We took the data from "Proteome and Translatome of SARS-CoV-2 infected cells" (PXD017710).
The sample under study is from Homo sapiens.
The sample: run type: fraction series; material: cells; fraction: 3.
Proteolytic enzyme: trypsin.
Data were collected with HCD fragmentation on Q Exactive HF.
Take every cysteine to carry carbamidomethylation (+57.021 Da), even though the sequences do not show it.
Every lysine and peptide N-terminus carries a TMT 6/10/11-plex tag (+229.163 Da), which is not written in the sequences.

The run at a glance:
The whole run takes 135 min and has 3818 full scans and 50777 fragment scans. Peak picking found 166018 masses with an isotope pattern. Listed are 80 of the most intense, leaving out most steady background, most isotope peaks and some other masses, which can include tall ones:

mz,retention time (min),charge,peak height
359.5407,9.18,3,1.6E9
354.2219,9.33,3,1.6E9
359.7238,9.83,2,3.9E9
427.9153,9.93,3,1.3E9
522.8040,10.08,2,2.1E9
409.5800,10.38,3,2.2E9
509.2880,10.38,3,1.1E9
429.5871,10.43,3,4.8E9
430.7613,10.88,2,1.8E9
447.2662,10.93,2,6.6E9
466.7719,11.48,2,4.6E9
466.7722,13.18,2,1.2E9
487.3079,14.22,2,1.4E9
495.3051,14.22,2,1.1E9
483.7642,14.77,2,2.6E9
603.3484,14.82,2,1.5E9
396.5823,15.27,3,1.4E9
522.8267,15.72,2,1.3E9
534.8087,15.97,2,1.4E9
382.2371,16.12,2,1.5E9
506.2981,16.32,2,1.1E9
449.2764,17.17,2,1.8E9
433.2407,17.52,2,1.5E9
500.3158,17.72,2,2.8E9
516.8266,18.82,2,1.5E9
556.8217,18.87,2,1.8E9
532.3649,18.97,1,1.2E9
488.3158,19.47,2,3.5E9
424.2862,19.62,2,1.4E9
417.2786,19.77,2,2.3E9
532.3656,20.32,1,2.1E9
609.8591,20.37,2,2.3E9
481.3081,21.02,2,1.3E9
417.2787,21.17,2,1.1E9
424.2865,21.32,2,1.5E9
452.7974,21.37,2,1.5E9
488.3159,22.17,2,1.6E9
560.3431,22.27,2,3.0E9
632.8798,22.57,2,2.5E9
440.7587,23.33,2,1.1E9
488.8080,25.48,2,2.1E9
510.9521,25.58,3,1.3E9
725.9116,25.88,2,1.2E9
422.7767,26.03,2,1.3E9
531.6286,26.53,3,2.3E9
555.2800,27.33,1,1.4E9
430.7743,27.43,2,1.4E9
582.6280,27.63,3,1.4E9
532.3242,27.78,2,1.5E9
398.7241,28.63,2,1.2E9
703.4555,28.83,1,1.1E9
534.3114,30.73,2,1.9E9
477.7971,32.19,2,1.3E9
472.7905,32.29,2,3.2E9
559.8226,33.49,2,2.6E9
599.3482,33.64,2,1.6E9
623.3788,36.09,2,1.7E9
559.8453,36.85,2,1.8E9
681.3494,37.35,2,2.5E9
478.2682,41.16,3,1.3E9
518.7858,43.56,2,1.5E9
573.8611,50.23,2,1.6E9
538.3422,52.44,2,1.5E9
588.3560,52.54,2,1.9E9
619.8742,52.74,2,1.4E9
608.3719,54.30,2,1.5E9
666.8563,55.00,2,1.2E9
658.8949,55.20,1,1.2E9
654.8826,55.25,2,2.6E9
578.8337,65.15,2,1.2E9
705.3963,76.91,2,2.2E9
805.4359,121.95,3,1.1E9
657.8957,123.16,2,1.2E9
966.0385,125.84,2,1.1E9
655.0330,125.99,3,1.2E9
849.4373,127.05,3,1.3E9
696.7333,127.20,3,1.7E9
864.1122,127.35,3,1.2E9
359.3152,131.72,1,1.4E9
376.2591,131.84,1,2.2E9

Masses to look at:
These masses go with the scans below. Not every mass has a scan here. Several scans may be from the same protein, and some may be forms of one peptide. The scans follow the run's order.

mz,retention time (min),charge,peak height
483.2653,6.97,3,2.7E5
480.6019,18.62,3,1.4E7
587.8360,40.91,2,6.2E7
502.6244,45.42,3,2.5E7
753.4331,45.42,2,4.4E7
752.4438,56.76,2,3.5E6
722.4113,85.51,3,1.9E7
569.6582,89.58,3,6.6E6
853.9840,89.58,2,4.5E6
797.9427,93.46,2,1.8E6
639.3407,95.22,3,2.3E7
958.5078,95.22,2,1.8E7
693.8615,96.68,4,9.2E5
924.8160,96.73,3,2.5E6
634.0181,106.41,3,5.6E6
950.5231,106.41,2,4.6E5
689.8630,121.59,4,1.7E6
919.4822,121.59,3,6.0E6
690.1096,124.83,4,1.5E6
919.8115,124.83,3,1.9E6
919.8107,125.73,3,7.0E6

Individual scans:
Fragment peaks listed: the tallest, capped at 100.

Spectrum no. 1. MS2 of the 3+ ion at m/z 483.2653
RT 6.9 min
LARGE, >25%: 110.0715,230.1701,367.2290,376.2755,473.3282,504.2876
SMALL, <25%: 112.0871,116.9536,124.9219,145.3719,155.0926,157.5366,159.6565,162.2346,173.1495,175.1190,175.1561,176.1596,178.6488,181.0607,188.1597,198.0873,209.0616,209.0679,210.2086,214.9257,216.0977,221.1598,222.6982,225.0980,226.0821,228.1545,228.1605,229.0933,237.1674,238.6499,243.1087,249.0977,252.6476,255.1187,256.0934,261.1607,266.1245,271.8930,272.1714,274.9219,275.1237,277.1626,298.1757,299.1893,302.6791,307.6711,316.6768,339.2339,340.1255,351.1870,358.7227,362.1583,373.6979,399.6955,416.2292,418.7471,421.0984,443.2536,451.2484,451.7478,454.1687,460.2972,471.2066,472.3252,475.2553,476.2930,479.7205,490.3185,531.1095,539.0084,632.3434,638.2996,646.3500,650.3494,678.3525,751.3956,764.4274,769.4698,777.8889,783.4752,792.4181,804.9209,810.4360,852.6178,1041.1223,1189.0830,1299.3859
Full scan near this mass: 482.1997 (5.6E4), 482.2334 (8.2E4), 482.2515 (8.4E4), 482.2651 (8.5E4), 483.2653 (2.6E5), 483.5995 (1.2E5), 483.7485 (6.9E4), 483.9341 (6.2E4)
Peak annotations:
Imm-H: 110.07
int. NN: 229.09
cleaved tag: 230.17
y2++: 237.17
int. QN: 243.11
b2++: 252.65
int. HQ: 266.12
b3-H2O++: 307.67
b3++: 316.68
a1+: 339.23
b1+: 367.23
b4++: 373.70
y1+: 376.28
y2+: 473.33
a2+: 476.29
b6-NH3++: 479.72
b2+: 504.29
b3+: 632.34
Matches: {"HHQNNDPK": "confident, 98%"}

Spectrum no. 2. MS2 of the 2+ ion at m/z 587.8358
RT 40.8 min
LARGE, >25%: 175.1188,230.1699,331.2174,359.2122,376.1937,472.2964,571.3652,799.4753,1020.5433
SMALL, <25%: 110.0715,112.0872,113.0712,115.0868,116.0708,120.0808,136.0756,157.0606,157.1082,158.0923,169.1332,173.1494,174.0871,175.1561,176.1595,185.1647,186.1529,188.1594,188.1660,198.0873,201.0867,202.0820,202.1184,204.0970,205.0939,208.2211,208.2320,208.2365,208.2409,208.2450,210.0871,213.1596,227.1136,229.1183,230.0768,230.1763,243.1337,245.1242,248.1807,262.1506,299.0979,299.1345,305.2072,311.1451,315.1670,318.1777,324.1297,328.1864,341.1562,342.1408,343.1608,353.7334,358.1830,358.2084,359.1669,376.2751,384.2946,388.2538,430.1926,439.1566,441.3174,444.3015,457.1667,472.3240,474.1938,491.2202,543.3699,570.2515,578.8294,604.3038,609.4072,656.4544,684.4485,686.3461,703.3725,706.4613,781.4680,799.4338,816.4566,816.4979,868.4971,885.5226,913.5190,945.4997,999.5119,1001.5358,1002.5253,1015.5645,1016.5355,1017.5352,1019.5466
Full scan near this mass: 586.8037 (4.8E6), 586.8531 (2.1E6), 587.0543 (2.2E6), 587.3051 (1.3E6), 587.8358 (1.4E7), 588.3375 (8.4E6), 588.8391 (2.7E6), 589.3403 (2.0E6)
Peak annotations:
Imm-R-NH3: 112.09
y1-H2O+: 157.11
y1-NH3+: 158.09
int. NS-CO: 174.09
y1+: 175.12
int. LV-CO: 185.16
int. NS: 202.08
int. LV: 213.16
int. LD: 229.12
int. DN: 230.08
cleaved tag: 230.17
y2-NH3+: 245.12
y2+: 262.15
int. VLD: 328.19
a1+: 331.22
int. LDN: 343.16
y3-H2O+: 358.18
y3-NH3+: 359.17
b1+: 359.21
y3+: 376.19
int. LDNS: 430.19
a2+: 444.30
b2+: 472.30
y4-NH3+: 474.19
y4+: 491.22
a3+: 543.37
b3+: 571.37
p-H2O++: 578.83
y5+: 604.30
a4+: 656.45
b4+: 684.45
y6-NH3+: 686.35
y6+: 703.37
b5-H2O+: 781.47
y7-NH3+: 799.43
b5+: 799.48
y7+: 816.46
a6+: 885.52
b6+: 913.52
Matches: {"ELVLDNSR": "confident, 99%"}

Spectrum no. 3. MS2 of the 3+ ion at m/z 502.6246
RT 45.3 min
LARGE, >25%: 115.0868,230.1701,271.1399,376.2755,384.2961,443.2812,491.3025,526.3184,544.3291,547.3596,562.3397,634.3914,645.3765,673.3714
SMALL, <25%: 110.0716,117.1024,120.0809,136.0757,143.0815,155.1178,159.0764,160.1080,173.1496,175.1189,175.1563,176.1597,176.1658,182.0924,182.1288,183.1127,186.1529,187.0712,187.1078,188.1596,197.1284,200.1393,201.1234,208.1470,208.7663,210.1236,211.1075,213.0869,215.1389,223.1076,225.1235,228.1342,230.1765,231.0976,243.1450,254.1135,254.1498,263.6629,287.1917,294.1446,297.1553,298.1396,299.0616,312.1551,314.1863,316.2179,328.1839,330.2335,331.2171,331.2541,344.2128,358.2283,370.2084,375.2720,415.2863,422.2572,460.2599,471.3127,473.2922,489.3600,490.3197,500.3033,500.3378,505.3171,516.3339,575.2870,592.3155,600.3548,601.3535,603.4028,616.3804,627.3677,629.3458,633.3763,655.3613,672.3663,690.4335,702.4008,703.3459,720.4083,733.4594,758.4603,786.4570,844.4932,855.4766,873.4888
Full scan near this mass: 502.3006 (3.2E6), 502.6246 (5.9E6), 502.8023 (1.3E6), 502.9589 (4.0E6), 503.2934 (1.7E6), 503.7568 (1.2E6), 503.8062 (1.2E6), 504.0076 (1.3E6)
Peak annotations:
int. AA-CO: 115.09
int. AA: 143.08
int. SA: 159.08
int. VT-H2O: 183.11
int. AD: 187.07
int. VT: 201.12
int. TE-H2O: 213.09
cleaved tag: 230.17
int. TE: 231.10
b1+: 287.19
a2+: 316.22
b2+: 344.21
y1+: 376.28
a3+: 415.29
b3+: 443.28
y2-H2O+: 473.29
y2+: 491.30
a4+: 516.33
b4-H2O+: 526.32
b4+: 544.33
y3+: 562.34
y4+: 633.38
a5+: 645.38
b5-H2O+: 655.36
b5+: 673.37
y5-H2O+: 702.40
y5+: 720.41
a6+: 758.46
b6+: 786.46
b7-H2O+: 855.48
b7+: 873.49
Matches: {"GGVTEISAADK": "confident, 99%"}

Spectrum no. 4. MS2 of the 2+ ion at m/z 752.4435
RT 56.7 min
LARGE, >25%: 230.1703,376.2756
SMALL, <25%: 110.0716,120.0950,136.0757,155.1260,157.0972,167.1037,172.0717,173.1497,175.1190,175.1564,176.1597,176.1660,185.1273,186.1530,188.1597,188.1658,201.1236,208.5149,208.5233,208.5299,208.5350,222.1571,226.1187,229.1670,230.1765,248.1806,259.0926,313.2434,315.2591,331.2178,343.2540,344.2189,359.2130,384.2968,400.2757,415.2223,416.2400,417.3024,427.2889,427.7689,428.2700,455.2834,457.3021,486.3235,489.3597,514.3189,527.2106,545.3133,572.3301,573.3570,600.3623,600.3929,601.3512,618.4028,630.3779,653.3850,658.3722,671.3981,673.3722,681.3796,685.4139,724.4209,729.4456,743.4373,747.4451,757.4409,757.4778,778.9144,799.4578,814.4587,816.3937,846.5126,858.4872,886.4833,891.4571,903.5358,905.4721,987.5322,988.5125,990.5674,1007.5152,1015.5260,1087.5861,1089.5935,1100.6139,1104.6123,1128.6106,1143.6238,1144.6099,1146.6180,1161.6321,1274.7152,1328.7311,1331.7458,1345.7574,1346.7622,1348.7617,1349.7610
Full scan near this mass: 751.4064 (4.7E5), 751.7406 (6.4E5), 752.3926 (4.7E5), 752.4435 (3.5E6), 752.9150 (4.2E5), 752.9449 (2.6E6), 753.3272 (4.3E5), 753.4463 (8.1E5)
Peak annotations:
cleaved tag: 230.17
a1+: 315.26
b1+: 343.25
y1+: 376.28
b2+: 400.28
a3+: 486.32
y2+: 489.36
b3+: 514.32
a4+: 573.36
y3-H2O+: 600.39
b4+: 601.35
y3+: 618.40
a5+: 630.38
b5+: 658.37
a6+: 729.45
p-H2O++: 743.44
y4+: 747.45
b6+: 757.44
y5+: 846.51
a7+: 858.49
b7+: 886.48
y6+: 903.54
a8+: 987.53
y7+: 990.57
b8+: 1015.53
y8-NH3+: 1087.59
a9+: 1100.61
y8+: 1104.61
b9+: 1128.61
y9-H2O+: 1143.62
y9-NH3+: 1144.61
y9+: 1161.63
Matches: {"IGNSGVEEIK": "confident, 99%"}

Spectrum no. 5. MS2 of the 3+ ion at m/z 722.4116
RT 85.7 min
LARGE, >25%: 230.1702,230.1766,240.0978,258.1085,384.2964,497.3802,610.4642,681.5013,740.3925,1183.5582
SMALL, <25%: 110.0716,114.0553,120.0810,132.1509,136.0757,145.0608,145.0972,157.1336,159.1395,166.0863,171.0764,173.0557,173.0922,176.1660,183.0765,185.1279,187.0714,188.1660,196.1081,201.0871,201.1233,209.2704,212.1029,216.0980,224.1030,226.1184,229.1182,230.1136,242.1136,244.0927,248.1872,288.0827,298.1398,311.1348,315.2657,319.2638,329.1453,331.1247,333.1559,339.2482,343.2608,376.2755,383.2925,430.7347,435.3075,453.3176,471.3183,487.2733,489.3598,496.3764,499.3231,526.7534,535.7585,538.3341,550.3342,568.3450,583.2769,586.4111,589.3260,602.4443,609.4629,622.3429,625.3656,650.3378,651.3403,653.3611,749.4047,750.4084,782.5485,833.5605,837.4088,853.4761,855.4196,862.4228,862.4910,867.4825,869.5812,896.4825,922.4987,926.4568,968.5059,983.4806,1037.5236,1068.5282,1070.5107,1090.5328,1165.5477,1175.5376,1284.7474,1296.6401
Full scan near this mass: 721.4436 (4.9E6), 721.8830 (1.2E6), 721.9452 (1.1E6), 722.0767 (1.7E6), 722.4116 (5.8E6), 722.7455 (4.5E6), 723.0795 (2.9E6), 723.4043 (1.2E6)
Peak annotations: none made
Matches: no peptide assigned

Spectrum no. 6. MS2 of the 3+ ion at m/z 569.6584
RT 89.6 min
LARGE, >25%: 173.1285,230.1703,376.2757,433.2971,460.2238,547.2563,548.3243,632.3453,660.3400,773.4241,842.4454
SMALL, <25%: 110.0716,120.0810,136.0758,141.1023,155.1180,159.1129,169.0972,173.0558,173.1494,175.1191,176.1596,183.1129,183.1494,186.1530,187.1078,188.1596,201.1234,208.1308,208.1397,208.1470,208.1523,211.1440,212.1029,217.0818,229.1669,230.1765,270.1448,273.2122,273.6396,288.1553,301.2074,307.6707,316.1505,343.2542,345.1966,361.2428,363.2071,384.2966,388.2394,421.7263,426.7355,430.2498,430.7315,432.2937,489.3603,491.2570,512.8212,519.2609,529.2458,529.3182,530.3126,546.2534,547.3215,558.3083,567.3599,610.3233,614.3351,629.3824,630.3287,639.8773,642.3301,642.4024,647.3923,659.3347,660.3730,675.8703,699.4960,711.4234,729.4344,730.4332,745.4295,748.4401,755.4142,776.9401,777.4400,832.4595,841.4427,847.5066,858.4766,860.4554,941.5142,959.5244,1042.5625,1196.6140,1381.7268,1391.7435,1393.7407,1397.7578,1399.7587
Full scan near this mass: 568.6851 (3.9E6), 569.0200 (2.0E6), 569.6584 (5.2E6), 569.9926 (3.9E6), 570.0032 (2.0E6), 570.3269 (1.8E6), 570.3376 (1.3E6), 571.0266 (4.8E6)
Peak annotations:
int. SV-CO: 159.11
int. SV-H2O: 169.10
int. DG: 173.06
int. SI-CO: 173.13
int. SI-H2O: 183.11
int. SV: 187.11
int. SI: 201.12
cleaved tag: 230.17
int. SVT-H2O: 270.14
int. SVT: 288.16
int. DSI: 316.15
b1+: 345.20
y1+: 376.28
y2+: 433.30
b2+: 460.22
a3+: 519.26
b3-H2O+: 529.25
y3-H2O+: 530.31
b3+: 547.26
y3+: 548.32
y4-H2O+: 629.38
a4+: 632.35
b4-H2O+: 642.33
y4+: 647.39
b4+: 660.34
y5-H2O+: 730.43
a5+: 745.43
y5+: 748.44
b5-H2O+: 755.41
b5+: 773.42
a6+: 832.46
b6-H2O+: 842.45
y6+: 847.51
b6+: 860.46
b7-H2O+: 941.51
b7+: 959.52
b8-H2O+: 1042.56
Matches: {"DDSILSVTVDGK": "confident, 99%"}

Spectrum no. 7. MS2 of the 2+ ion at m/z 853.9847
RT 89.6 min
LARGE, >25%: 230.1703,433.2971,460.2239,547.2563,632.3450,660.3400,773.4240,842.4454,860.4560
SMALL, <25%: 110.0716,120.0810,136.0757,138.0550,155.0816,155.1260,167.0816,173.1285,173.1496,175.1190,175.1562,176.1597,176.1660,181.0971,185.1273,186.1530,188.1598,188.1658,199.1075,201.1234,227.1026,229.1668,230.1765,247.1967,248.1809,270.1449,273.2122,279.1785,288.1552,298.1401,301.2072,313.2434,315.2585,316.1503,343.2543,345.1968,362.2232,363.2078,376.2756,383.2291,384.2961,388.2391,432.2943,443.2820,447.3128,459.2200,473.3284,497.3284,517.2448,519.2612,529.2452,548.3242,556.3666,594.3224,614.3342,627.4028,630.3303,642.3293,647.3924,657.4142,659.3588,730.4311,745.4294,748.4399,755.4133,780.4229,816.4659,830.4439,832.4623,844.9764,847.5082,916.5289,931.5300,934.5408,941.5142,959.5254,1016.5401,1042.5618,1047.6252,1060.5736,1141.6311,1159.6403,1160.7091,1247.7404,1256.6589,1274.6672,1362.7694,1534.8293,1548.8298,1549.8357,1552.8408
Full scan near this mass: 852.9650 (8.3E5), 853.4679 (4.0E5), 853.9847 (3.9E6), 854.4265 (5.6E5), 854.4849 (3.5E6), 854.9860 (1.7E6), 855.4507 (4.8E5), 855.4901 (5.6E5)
Same neutral mass as scan 6, in a different charge state and at about the same time. Recurring here: scan 6's b6+, b7+, y1+, y2+, y3+, y4+, y5+ and y6+.
Peak annotations:
int. SI-CO: 173.13
int. SI: 201.12
cleaved tag: 230.17
int. SVT-H2O: 270.14
int. SVT: 288.16
int. DSI-H2O: 298.14
int. DSI: 316.15
b1+: 345.20
y1+: 376.28
y2+: 433.30
b2+: 460.22
a3+: 519.26
b3-H2O+: 529.25
b3+: 547.26
y3+: 548.32
a4+: 632.35
b4-H2O+: 642.33
y4+: 647.39
b4+: 660.34
y5-H2O+: 730.43
a5+: 745.43
y5+: 748.44
b5-H2O+: 755.41
b5+: 773.42
a6+: 832.46
b6-H2O+: 842.45
p-H2O++: 844.98
y6+: 847.51
b6+: 860.46
y7-H2O+: 916.53
a7+: 931.53
y7+: 934.54
b7-H2O+: 941.51
b7+: 959.53
b8-H2O+: 1042.56
y8+: 1047.63
b8+: 1060.57
b9-H2O+: 1141.63
b9+: 1159.64
y9+: 1160.71
y10+: 1247.74
b10-H2O+: 1256.66
b10+: 1274.67
y11+: 1362.77
Matches: {"DDSILSVTVDGK": "confident, 99%"}

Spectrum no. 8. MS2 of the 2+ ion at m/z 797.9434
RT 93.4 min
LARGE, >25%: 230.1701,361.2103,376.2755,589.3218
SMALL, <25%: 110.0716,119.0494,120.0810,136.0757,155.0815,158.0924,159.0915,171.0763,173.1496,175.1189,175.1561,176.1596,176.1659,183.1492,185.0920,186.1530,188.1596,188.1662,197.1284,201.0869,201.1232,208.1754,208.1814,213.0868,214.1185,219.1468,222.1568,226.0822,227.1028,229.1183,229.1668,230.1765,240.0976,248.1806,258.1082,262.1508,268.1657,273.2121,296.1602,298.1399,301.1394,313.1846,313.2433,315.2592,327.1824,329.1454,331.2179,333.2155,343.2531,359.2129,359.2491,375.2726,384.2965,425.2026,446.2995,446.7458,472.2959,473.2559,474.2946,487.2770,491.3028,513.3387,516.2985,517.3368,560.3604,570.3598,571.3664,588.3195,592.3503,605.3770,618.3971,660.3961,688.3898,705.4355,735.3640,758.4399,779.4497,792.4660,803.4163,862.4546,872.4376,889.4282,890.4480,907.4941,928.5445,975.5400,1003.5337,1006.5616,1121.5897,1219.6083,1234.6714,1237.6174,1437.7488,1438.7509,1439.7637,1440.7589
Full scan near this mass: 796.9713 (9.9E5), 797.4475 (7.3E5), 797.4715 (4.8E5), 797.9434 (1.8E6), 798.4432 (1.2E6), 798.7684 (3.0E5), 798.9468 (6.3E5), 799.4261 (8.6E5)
Peak annotations:
cleaved tag: 230.17
a1+: 333.22
y1-NH3+: 359.25
b1+: 361.21
y1+: 376.28
a2+: 446.30
b2+: 474.29
y2+: 491.30
b3+: 589.32
y3+: 592.35
a4+: 660.40
b4+: 688.39
y4+: 705.44
y5+: 792.47
b5+: 803.42
a6+: 862.45
b6-H2O+: 872.44
b6+: 890.45
y6+: 907.49
a7+: 975.54
b7+: 1003.53
y7+: 1006.56
y8+: 1121.59
b9+: 1219.61
y9+: 1234.67
Matches: {"MIDVDSLTDK": "confident, 99%"}

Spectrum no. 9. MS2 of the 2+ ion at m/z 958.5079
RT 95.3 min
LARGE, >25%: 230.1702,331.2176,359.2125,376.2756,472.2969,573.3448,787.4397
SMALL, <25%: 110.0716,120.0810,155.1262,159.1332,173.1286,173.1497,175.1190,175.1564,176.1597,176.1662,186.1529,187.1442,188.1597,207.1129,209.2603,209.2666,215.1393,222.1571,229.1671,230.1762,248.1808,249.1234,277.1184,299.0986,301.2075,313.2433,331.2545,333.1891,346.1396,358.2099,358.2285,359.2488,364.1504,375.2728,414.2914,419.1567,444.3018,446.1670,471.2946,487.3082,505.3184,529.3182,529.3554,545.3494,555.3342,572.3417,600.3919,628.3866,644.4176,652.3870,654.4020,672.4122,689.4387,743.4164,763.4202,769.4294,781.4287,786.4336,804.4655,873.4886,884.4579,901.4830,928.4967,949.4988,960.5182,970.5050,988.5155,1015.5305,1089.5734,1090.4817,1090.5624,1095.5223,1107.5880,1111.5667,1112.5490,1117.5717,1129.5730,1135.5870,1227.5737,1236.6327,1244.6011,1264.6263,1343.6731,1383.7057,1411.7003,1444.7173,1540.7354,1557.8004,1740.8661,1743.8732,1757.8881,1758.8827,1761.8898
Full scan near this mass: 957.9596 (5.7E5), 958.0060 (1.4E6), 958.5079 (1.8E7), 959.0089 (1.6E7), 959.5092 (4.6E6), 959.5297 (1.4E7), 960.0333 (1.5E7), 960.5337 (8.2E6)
Peak annotations:
Imm-F: 120.08
int. LT-CO: 187.14
int. LT: 215.14
cleaved tag: 230.17
int. FE-CO: 249.12
int. FE: 277.12
a1+: 331.22
int. SFE-H2O: 346.14
b1+: 359.21
y1-NH3+: 359.25
int. SFE: 364.15
y1+: 376.28
a2+: 444.30
b2+: 472.30
y2-H2O+: 487.31
y2+: 505.32
a3+: 545.35
b3-H2O+: 555.33
b3+: 573.34
a4+: 644.42
y3+: 652.39
b4-H2O+: 654.40
b4+: 672.41
y4-H2O+: 763.42
b5-H2O+: 769.43
y4+: 781.43
b5+: 787.44
a6+: 873.49
b6-NH3+: 884.46
b6+: 901.48
y5+: 928.50
p-H2O++: 949.50
a7+: 960.52
b7-H2O+: 970.51
b7+: 988.52
y6+: 1015.53
a8+: 1107.59
y7-H2O+: 1111.57
y7-NH3+: 1112.55
b8-H2O+: 1117.57
y7+: 1129.57
b8+: 1135.59
y8-NH3+: 1227.57
a9+: 1236.63
y8+: 1244.60
b9+: 1264.63
y9+: 1343.67
a10+: 1383.71
b10+: 1411.70
y10+: 1444.72
b11+: 1540.74
y11+: 1557.80
Matches: {"ELTVDNSFEFEK": "confident, 99%"}

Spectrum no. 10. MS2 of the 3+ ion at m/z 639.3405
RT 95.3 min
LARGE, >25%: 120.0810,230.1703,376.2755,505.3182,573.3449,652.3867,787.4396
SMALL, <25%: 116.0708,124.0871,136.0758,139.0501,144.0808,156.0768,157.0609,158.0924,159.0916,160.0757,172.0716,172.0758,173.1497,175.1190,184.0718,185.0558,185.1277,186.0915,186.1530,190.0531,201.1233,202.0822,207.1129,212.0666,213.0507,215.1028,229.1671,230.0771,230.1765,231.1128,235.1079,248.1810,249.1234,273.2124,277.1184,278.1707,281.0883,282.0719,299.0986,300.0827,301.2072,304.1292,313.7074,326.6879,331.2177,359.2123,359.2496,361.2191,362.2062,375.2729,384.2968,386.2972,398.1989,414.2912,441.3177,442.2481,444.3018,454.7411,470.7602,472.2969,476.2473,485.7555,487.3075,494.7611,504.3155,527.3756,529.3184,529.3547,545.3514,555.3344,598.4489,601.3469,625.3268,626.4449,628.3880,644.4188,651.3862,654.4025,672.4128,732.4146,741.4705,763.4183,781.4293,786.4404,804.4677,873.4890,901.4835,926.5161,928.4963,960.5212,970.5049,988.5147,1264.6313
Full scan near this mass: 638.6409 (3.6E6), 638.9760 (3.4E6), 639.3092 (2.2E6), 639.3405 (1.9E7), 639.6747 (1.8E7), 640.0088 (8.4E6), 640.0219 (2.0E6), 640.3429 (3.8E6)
The same neutral mass as scan 9, at another charge and at about the same time. The peaks in common include that scan's b6+, b7+, b9+, y1+, y2+, y3+, y4+ and y5+.
Peak annotations:
Imm-F: 120.08
int. NS-H2O: 184.07
int. TV: 201.12
int. NS: 202.08
int. SF-CO: 207.11
int. VD: 215.10
int. DN: 230.08
cleaved tag: 230.17
int. SF: 235.11
int. FE-CO: 249.12
int. FE: 277.12
a1+: 331.22
b1+: 359.21
y1-NH3+: 359.25
y1+: 376.28
a2+: 444.30
b2+: 472.30
y2-H2O+: 487.31
y2+: 505.32
a3+: 545.35
b3-H2O+: 555.33
b3+: 573.34
a4+: 644.42
y3+: 652.39
b4-H2O+: 654.40
b4+: 672.41
y4-H2O+: 763.42
y4+: 781.43
b5+: 787.44
a6+: 873.49
b6+: 901.48
y5+: 928.50
a7+: 960.52
b7-H2O+: 970.50
b7+: 988.51
b9+: 1264.63
Matches: {"ELTVDNSFEFEK": "confident, 99%"}

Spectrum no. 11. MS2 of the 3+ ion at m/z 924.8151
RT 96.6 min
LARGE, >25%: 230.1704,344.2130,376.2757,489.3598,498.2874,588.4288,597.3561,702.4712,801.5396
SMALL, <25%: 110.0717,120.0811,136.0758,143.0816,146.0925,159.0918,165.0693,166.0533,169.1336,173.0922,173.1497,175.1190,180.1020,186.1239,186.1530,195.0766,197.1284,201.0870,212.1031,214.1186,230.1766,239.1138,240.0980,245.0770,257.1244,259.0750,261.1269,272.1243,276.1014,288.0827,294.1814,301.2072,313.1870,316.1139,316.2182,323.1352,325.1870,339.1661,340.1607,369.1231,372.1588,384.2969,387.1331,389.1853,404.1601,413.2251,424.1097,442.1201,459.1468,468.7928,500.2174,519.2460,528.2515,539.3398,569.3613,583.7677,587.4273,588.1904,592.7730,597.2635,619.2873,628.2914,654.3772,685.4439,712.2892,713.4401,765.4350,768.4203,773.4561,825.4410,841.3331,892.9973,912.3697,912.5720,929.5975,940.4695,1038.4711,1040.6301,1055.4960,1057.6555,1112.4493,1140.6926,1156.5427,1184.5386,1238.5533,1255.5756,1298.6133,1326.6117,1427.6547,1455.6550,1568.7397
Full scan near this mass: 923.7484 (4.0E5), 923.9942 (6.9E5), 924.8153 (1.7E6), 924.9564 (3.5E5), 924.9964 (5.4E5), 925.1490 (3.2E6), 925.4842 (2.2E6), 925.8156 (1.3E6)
Peak annotations:
int. AA: 143.08
int. EA-CO: 173.09
int. VN-CO: 186.12
int. EA: 201.09
int. VN: 214.12
cleaved tag: 230.17
int. DE: 245.08
int. QQ: 257.12
int. LM[+15.9949]: 261.13
int. EAA: 272.12
int. M[+15.9949]Q: 276.10
int. GDD: 288.08
int. VNV: 313.19
int. DEA: 316.11
a1+: 316.22
b1+: 344.21
y1+: 376.28
int. LM[+15.9949]Q: 389.19
int. M[+15.9949]QQ: 404.16
y2+: 489.36
b3+: 498.29
a4+: 569.36
y3+: 588.43
b4+: 597.36
b5+: 654.38
y4-NH3+: 685.44
y4+: 702.47
b6+: 768.42
y5+: 801.54
b7+: 825.44
y6-NH3+: 912.57
y6+: 929.60
b8+: 940.47
b9-NH3+: 1038.47
y7-NH3+: 1040.63
b9+: 1055.50
y7+: 1057.66
y8-CH4SO+: 1140.69
a10+: 1156.54
b10+: 1184.54
b11-NH3+: 1238.55
b11+: 1255.58
a12+: 1298.61
b12+: 1326.61
a13+: 1427.65
b13+: 1455.66
b14+: 1568.74
Matches: {"NPGVGNGDDEAAELM[+15.9949]QQVNVLK": "confident, 99%"}

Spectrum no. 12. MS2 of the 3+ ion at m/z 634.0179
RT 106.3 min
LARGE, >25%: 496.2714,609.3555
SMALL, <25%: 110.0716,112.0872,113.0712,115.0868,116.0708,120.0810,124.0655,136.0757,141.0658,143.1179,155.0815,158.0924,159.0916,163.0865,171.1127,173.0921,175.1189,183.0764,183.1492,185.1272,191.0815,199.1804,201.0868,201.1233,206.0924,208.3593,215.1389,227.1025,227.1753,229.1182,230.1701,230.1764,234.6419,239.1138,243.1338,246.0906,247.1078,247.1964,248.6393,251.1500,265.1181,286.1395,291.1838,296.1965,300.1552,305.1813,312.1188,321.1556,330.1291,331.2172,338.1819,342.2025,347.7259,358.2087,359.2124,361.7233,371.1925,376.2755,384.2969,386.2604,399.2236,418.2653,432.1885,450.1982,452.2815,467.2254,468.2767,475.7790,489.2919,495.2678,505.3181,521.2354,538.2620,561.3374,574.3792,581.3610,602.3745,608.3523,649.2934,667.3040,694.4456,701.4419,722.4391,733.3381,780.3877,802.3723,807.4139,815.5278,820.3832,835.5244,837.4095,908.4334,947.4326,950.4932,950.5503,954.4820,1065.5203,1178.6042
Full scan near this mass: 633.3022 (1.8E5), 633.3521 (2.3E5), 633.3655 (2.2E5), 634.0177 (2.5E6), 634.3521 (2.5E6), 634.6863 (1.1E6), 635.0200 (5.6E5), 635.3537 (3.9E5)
Peak annotations:
Imm-H: 110.07
Imm-R-NH3: 112.09
Imm-Y: 136.08
int. LG-CO: 143.12
y1-NH3+: 158.09
int. LG: 171.11
int. EA-CO: 173.09
y1+: 175.12
int. EA-H2O: 183.08
int. LL-CO: 199.18
int. EA: 201.09
int. LD-CO: 201.12
int. LE-CO: 215.14
int. LL: 227.18
int. LD: 229.12
cleaved tag: 230.17
int. LE: 243.13
b2++: 248.64
int. HL: 251.15
int. DLG: 286.14
int. GLE: 300.16
b3++: 305.18
int. EAE-H2O: 312.12
y2-NH3+: 321.16
int. EAE: 330.13
a1+: 331.22
y2+: 338.18
int. LLD: 342.20
b1+: 359.21
b4++: 361.72
int. GLEA: 371.19
int. LDLG: 399.22
b5++: 418.27
y3-NH3+: 450.20
y3+: 467.23
a2+: 468.28
b6++: 475.78
b2+: 496.27
y4-NH3+: 521.24
y4+: 538.26
a3+: 581.36
b3+: 609.36
y5-H2O+: 649.29
y5+: 667.30
a4+: 694.45
b4+: 722.44
y6+: 780.39
y7-NH3+: 820.38
b5+: 835.52
y7+: 837.41
y8+: 950.49
b6+: 950.55
y9+: 1065.52
y10+: 1178.60
Matches: {"EHLLLDLGLEAEYR": "confident, 99%"}

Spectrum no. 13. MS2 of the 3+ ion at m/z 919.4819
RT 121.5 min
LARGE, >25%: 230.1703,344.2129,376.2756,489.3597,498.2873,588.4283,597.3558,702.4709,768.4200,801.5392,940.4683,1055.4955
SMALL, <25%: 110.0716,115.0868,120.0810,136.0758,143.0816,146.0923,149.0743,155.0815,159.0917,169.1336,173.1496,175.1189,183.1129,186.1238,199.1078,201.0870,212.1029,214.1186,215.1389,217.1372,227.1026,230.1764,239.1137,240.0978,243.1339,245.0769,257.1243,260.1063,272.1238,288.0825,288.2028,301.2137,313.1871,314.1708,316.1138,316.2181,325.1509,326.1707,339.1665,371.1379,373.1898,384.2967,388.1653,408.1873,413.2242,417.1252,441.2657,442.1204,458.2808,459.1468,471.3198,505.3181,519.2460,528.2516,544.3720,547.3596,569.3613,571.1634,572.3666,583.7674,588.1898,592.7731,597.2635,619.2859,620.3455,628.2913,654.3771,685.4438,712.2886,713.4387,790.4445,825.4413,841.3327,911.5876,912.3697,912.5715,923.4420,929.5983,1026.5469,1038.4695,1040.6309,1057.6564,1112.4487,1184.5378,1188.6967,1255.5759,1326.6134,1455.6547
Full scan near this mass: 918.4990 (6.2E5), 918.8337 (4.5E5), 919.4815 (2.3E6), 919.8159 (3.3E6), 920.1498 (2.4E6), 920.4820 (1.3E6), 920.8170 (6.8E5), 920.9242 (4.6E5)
Against scan 11, this peptide measures about 16.00 Da lighter. Shared peaks include scan 11's b13+, y1+, y2+, y3+, y4+, y5+, y6+ and y7+.
Peak annotations:
int. AA-CO: 115.09
int. AA: 143.08
int. PG: 155.08
int. VN-CO: 186.12
int. EA: 201.09
int. VN: 214.12
int. EL-CO: 215.14
cleaved tag: 230.17
int. EL: 243.13
int. DE: 245.08
int. QQ: 257.12
int. MQ: 260.11
int. EAA: 272.12
int. GDD: 288.08
int. VNV: 313.19
int. AEL: 314.17
int. DEA: 316.11
a1+: 316.22
b1+: 344.21
int. LMQ: 373.19
y1+: 376.28
int. MQQ: 388.17
int. GDDE: 417.13
b2+: 441.27
y2+: 489.36
b3+: 498.29
a4+: 569.36
y3+: 588.43
b4+: 597.36
b5+: 654.38
y4-NH3+: 685.44
y4+: 702.47
b6+: 768.42
y5+: 801.54
b7+: 825.44
y6-NH3+: 912.57
b8-NH3+: 923.44
y6+: 929.60
b8+: 940.47
b9-NH3+: 1038.47
y7-NH3+: 1040.63
b9+: 1055.50
y7+: 1057.66
b10+: 1184.54
y8+: 1188.70
b11+: 1255.58
b12+: 1326.61
b13+: 1455.65
Matches: {"NPGVGNGDDEAAELMQQVNVLK": "confident, 99%"}

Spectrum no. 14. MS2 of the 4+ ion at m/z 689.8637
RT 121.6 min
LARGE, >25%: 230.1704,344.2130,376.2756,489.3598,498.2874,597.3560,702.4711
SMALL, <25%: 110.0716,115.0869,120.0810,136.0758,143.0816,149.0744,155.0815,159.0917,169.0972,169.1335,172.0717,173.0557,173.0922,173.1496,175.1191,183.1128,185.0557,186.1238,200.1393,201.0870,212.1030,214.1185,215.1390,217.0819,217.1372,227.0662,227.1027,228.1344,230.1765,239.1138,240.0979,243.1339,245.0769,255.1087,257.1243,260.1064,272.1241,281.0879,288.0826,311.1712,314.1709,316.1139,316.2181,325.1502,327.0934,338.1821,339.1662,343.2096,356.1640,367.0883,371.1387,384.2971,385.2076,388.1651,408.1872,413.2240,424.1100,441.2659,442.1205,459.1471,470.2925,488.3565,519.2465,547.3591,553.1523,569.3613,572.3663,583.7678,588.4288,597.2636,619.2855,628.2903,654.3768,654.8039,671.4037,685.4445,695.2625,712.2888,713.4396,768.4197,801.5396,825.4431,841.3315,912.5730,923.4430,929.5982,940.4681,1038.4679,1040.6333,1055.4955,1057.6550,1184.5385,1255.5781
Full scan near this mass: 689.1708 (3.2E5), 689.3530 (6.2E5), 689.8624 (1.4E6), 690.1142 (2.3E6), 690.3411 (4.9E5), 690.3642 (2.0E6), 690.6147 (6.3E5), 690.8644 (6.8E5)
Same neutral mass as scan 13, in a different charge state and at about the same time. Shared peaks include that scan's b11+, y1+, y2+, y3+, y4+, y5+, y6+ and y7+.
Peak annotations:
int. AA-CO: 115.09
int. AA: 143.08
int. PG: 155.08
int. GN: 172.07
int. GD: 173.06
int. EA-CO: 173.09
int. VN-CO: 186.12
int. QV-CO: 200.14
int. EA: 201.09
int. VN: 214.12
int. EL-CO: 215.14
int. DE-CO: 217.08
int. DE-H2O: 227.07
int. QV: 228.13
cleaved tag: 230.17
int. EL: 243.13
int. DE: 245.08
int. QQ: 257.12
int. MQ: 260.11
int. EAA: 272.12
int. GDD: 288.08
int. PGVG: 311.17
int. AEL: 314.17
int. DEA: 316.11
a1+: 316.22
b1+: 344.21
y1+: 376.28
int. AAEL: 385.21
int. MQQ: 388.17
b2+: 441.27
a3+: 470.29
y2+: 489.36
b3+: 498.29
a4+: 569.36
y3+: 588.43
b4+: 597.36
b5+: 654.38
y4-NH3+: 685.44
y4+: 702.47
b6+: 768.42
y5+: 801.54
b7+: 825.44
y6-NH3+: 912.57
b8-NH3+: 923.44
y6+: 929.60
b8+: 940.47
b9-NH3+: 1038.47
y7-NH3+: 1040.63
b9+: 1055.50
y7+: 1057.66
b10+: 1184.54
b11+: 1255.58
Matches: {"NPGVGNGDDEAAELMQQVNVLK": "confident, 99%"}

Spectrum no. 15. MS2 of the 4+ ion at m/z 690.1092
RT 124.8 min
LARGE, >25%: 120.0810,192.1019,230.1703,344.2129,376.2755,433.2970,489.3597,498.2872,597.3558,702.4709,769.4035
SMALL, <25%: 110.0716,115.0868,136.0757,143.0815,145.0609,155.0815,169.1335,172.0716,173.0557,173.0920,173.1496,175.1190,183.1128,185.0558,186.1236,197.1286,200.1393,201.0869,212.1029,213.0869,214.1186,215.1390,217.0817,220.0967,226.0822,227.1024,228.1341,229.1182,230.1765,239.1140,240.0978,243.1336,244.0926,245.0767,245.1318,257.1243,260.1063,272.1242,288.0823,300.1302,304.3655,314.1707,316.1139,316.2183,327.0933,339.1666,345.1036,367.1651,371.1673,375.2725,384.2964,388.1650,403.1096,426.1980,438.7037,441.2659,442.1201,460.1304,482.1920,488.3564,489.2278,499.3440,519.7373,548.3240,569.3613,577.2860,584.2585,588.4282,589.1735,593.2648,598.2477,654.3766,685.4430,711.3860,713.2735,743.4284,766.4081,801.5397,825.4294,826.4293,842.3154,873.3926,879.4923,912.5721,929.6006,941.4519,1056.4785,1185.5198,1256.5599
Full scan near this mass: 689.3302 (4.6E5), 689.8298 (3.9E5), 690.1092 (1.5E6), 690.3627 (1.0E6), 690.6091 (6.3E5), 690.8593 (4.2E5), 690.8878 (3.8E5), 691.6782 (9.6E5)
Compared with scan 14, this peptide measures about 0.98 Da heavier. The peaks in common include that scan's b4+, b5+, y1+, y2+, y3+, y4+, y5+ and y6+. Shifted by that mass: scan 14's b6+ to 769.40, b7+ to 826.43, b8+ to 941.45, b9+ to 1056.48, b10+ to 1185.52.
Peak annotations:
int. AA-CO: 115.09
int. AA: 143.08
int. GN[+0.9840]-CO: 145.06
int. PG: 155.08
int. GN[+0.9840]: 173.06
int. EA-CO: 173.09
int. VN-CO: 186.12
int. QV-CO: 200.14
int. EA: 201.09
int. VN: 214.12
int. EL-CO: 215.14
int. DE-CO: 217.08
int. QV: 228.13
cleaved tag: 230.17
int. EL: 243.13
int. DE: 245.08
int. LM: 245.13
int. QQ: 257.12
int. MQ: 260.11
int. VGN[+0.9840]: 272.12
int. N[+0.9840]GD: 288.08
int. AEL: 314.17
int. DEA: 316.11
a1+: 316.22
b1+: 344.21
int. GN[+0.9840]GD: 345.10
y1+: 376.28
int. MQQ: 388.17
int. N[+0.9840]GDD: 403.11
int. PGVGN[+0.9840]: 426.20
b2+: 441.27
y2+: 489.36
b3+: 498.29
a4+: 569.36
y3+: 588.43
b4+: 597.36
b5+: 654.38
y4-NH3+: 685.44
y4+: 702.47
b6+: 769.40
y5+: 801.54
b7+: 826.43
y6-NH3+: 912.57
y6+: 929.60
b8+: 941.45
b9+: 1056.48
b10+: 1185.52
b11+: 1256.56
Matches: {"NPGVGN[+0.9840]GDDEAAELMQQVNVLK": "confident, 99%"}

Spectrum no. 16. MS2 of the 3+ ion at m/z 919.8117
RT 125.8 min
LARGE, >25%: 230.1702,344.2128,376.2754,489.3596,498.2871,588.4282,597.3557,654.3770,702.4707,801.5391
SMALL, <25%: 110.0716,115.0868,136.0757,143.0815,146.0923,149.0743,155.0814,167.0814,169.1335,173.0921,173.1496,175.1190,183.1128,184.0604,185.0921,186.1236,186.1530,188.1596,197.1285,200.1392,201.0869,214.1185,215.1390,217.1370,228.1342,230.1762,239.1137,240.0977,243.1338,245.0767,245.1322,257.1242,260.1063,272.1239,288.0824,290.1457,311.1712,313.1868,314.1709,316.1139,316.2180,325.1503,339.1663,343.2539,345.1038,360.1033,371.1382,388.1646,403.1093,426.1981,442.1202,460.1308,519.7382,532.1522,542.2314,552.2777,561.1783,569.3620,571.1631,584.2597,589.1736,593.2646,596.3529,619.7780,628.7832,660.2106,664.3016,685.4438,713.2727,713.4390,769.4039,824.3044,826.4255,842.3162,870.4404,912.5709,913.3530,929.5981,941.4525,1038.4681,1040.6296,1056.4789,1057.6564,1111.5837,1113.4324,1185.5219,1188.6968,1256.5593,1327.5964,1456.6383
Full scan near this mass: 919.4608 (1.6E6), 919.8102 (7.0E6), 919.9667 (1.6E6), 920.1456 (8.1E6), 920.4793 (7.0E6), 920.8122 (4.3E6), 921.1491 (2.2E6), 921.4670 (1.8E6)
Same neutral mass as scan 15, in a different charge state. Recurring here: scan 15's b10+, b11+, y1+, y2+, y3+, y4+, y5+ and y6+.
Peak annotations:
int. AA-CO: 115.09
int. AA: 143.08
int. PG: 155.08
int. EA-CO: 173.09
int. VN-CO: 186.12
int. QV-CO: 200.14
int. EA: 201.09
int. VN: 214.12
int. EL-CO: 215.14
int. LM-CO: 217.14
int. QV: 228.13
cleaved tag: 230.17
int. EL: 243.13
int. DE: 245.08
int. LM: 245.13
int. QQ: 257.12
int. MQ: 260.11
int. VGN[+0.9840]: 272.12
int. N[+0.9840]GD: 288.08
int. PGVG: 311.17
int. VNV: 313.19
int. AEL: 314.17
int. DEA: 316.11
a1+: 316.22
b1+: 344.21
int. GN[+0.9840]GD: 345.10
int. DDE: 360.10
y1+: 376.28
int. MQQ: 388.16
int. N[+0.9840]GDD: 403.11
int. PGVGN[+0.9840]: 426.20
y2+: 489.36
b3+: 498.29
a4+: 569.36
y3+: 588.43
b4+: 597.36
b5+: 654.38
y4-NH3+: 685.44
y4+: 702.47
b6+: 769.40
y5+: 801.54
b7+: 826.43
y6-NH3+: 912.57
y6+: 929.60
b8+: 941.45
b9-H2O+: 1038.47
y7-NH3+: 1040.63
b9+: 1056.48
y7+: 1057.66
b10+: 1185.52
y8+: 1188.70
b11+: 1256.56
b12+: 1327.60
b13+: 1456.64
Matches: {"NPGVGN[+0.9840]GDDEAAELMQQVNVLK": "confident, 99%"}

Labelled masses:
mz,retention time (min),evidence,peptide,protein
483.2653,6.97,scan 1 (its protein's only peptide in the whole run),HHQNNDPK,NECTIN3 (rests on one peptide)
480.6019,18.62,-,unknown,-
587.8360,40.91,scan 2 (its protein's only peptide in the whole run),ELVLDNSR,ANP32A (rests on one peptide)
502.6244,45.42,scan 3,GGVTEISAADK,XPNPEP1
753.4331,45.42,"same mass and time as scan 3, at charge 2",GGVTEISAADK,XPNPEP1
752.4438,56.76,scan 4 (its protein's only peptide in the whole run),IGNSGVEEIK,STK38L (rests on one peptide)
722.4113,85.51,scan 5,unknown,-
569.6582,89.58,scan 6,DDSILSVTVDGK,CPSF3
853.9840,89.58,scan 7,DDSILSVTVDGK,CPSF3
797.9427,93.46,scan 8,MIDVDSLTDK,XPNPEP1
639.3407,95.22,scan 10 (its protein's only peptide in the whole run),ELTVDNSFEFEK,RSL24D1 (rests on one peptide)
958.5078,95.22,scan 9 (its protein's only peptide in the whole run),ELTVDNSFEFEK,RSL24D1 (rests on one peptide)
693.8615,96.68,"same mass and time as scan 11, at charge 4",NPGVGNGDDEAAELM[+15.9949]QQVNVLK,MAPRE1
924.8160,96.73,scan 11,NPGVGNGDDEAAELM[+15.9949]QQVNVLK,MAPRE1
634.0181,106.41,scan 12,EHLLLDLGLEAEYR,XPNPEP1
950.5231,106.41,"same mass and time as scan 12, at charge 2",EHLLLDLGLEAEYR,XPNPEP1
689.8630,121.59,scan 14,NPGVGNGDDEAAELMQQVNVLK,MAPRE1
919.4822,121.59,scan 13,NPGVGNGDDEAAELMQQVNVLK,MAPRE1
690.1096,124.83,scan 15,NPGVGN[+0.9840]GDDEAAELMQQVNVLK,MAPRE1
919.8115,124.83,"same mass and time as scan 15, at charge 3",NPGVGN[+0.9840]GDDEAAELMQQVNVLK,MAPRE1
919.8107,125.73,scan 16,NPGVGN[+0.9840]GDDEAAELMQQVNVLK,MAPRE1

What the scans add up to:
- Scans 3, 8 and 12: 3 peptides of Xaa-Pro aminopeptidase 1 (XPNPEP1, Q9NQW7). These scans cover residues 249-262, 355-365 and 571-580 of its 623 residues.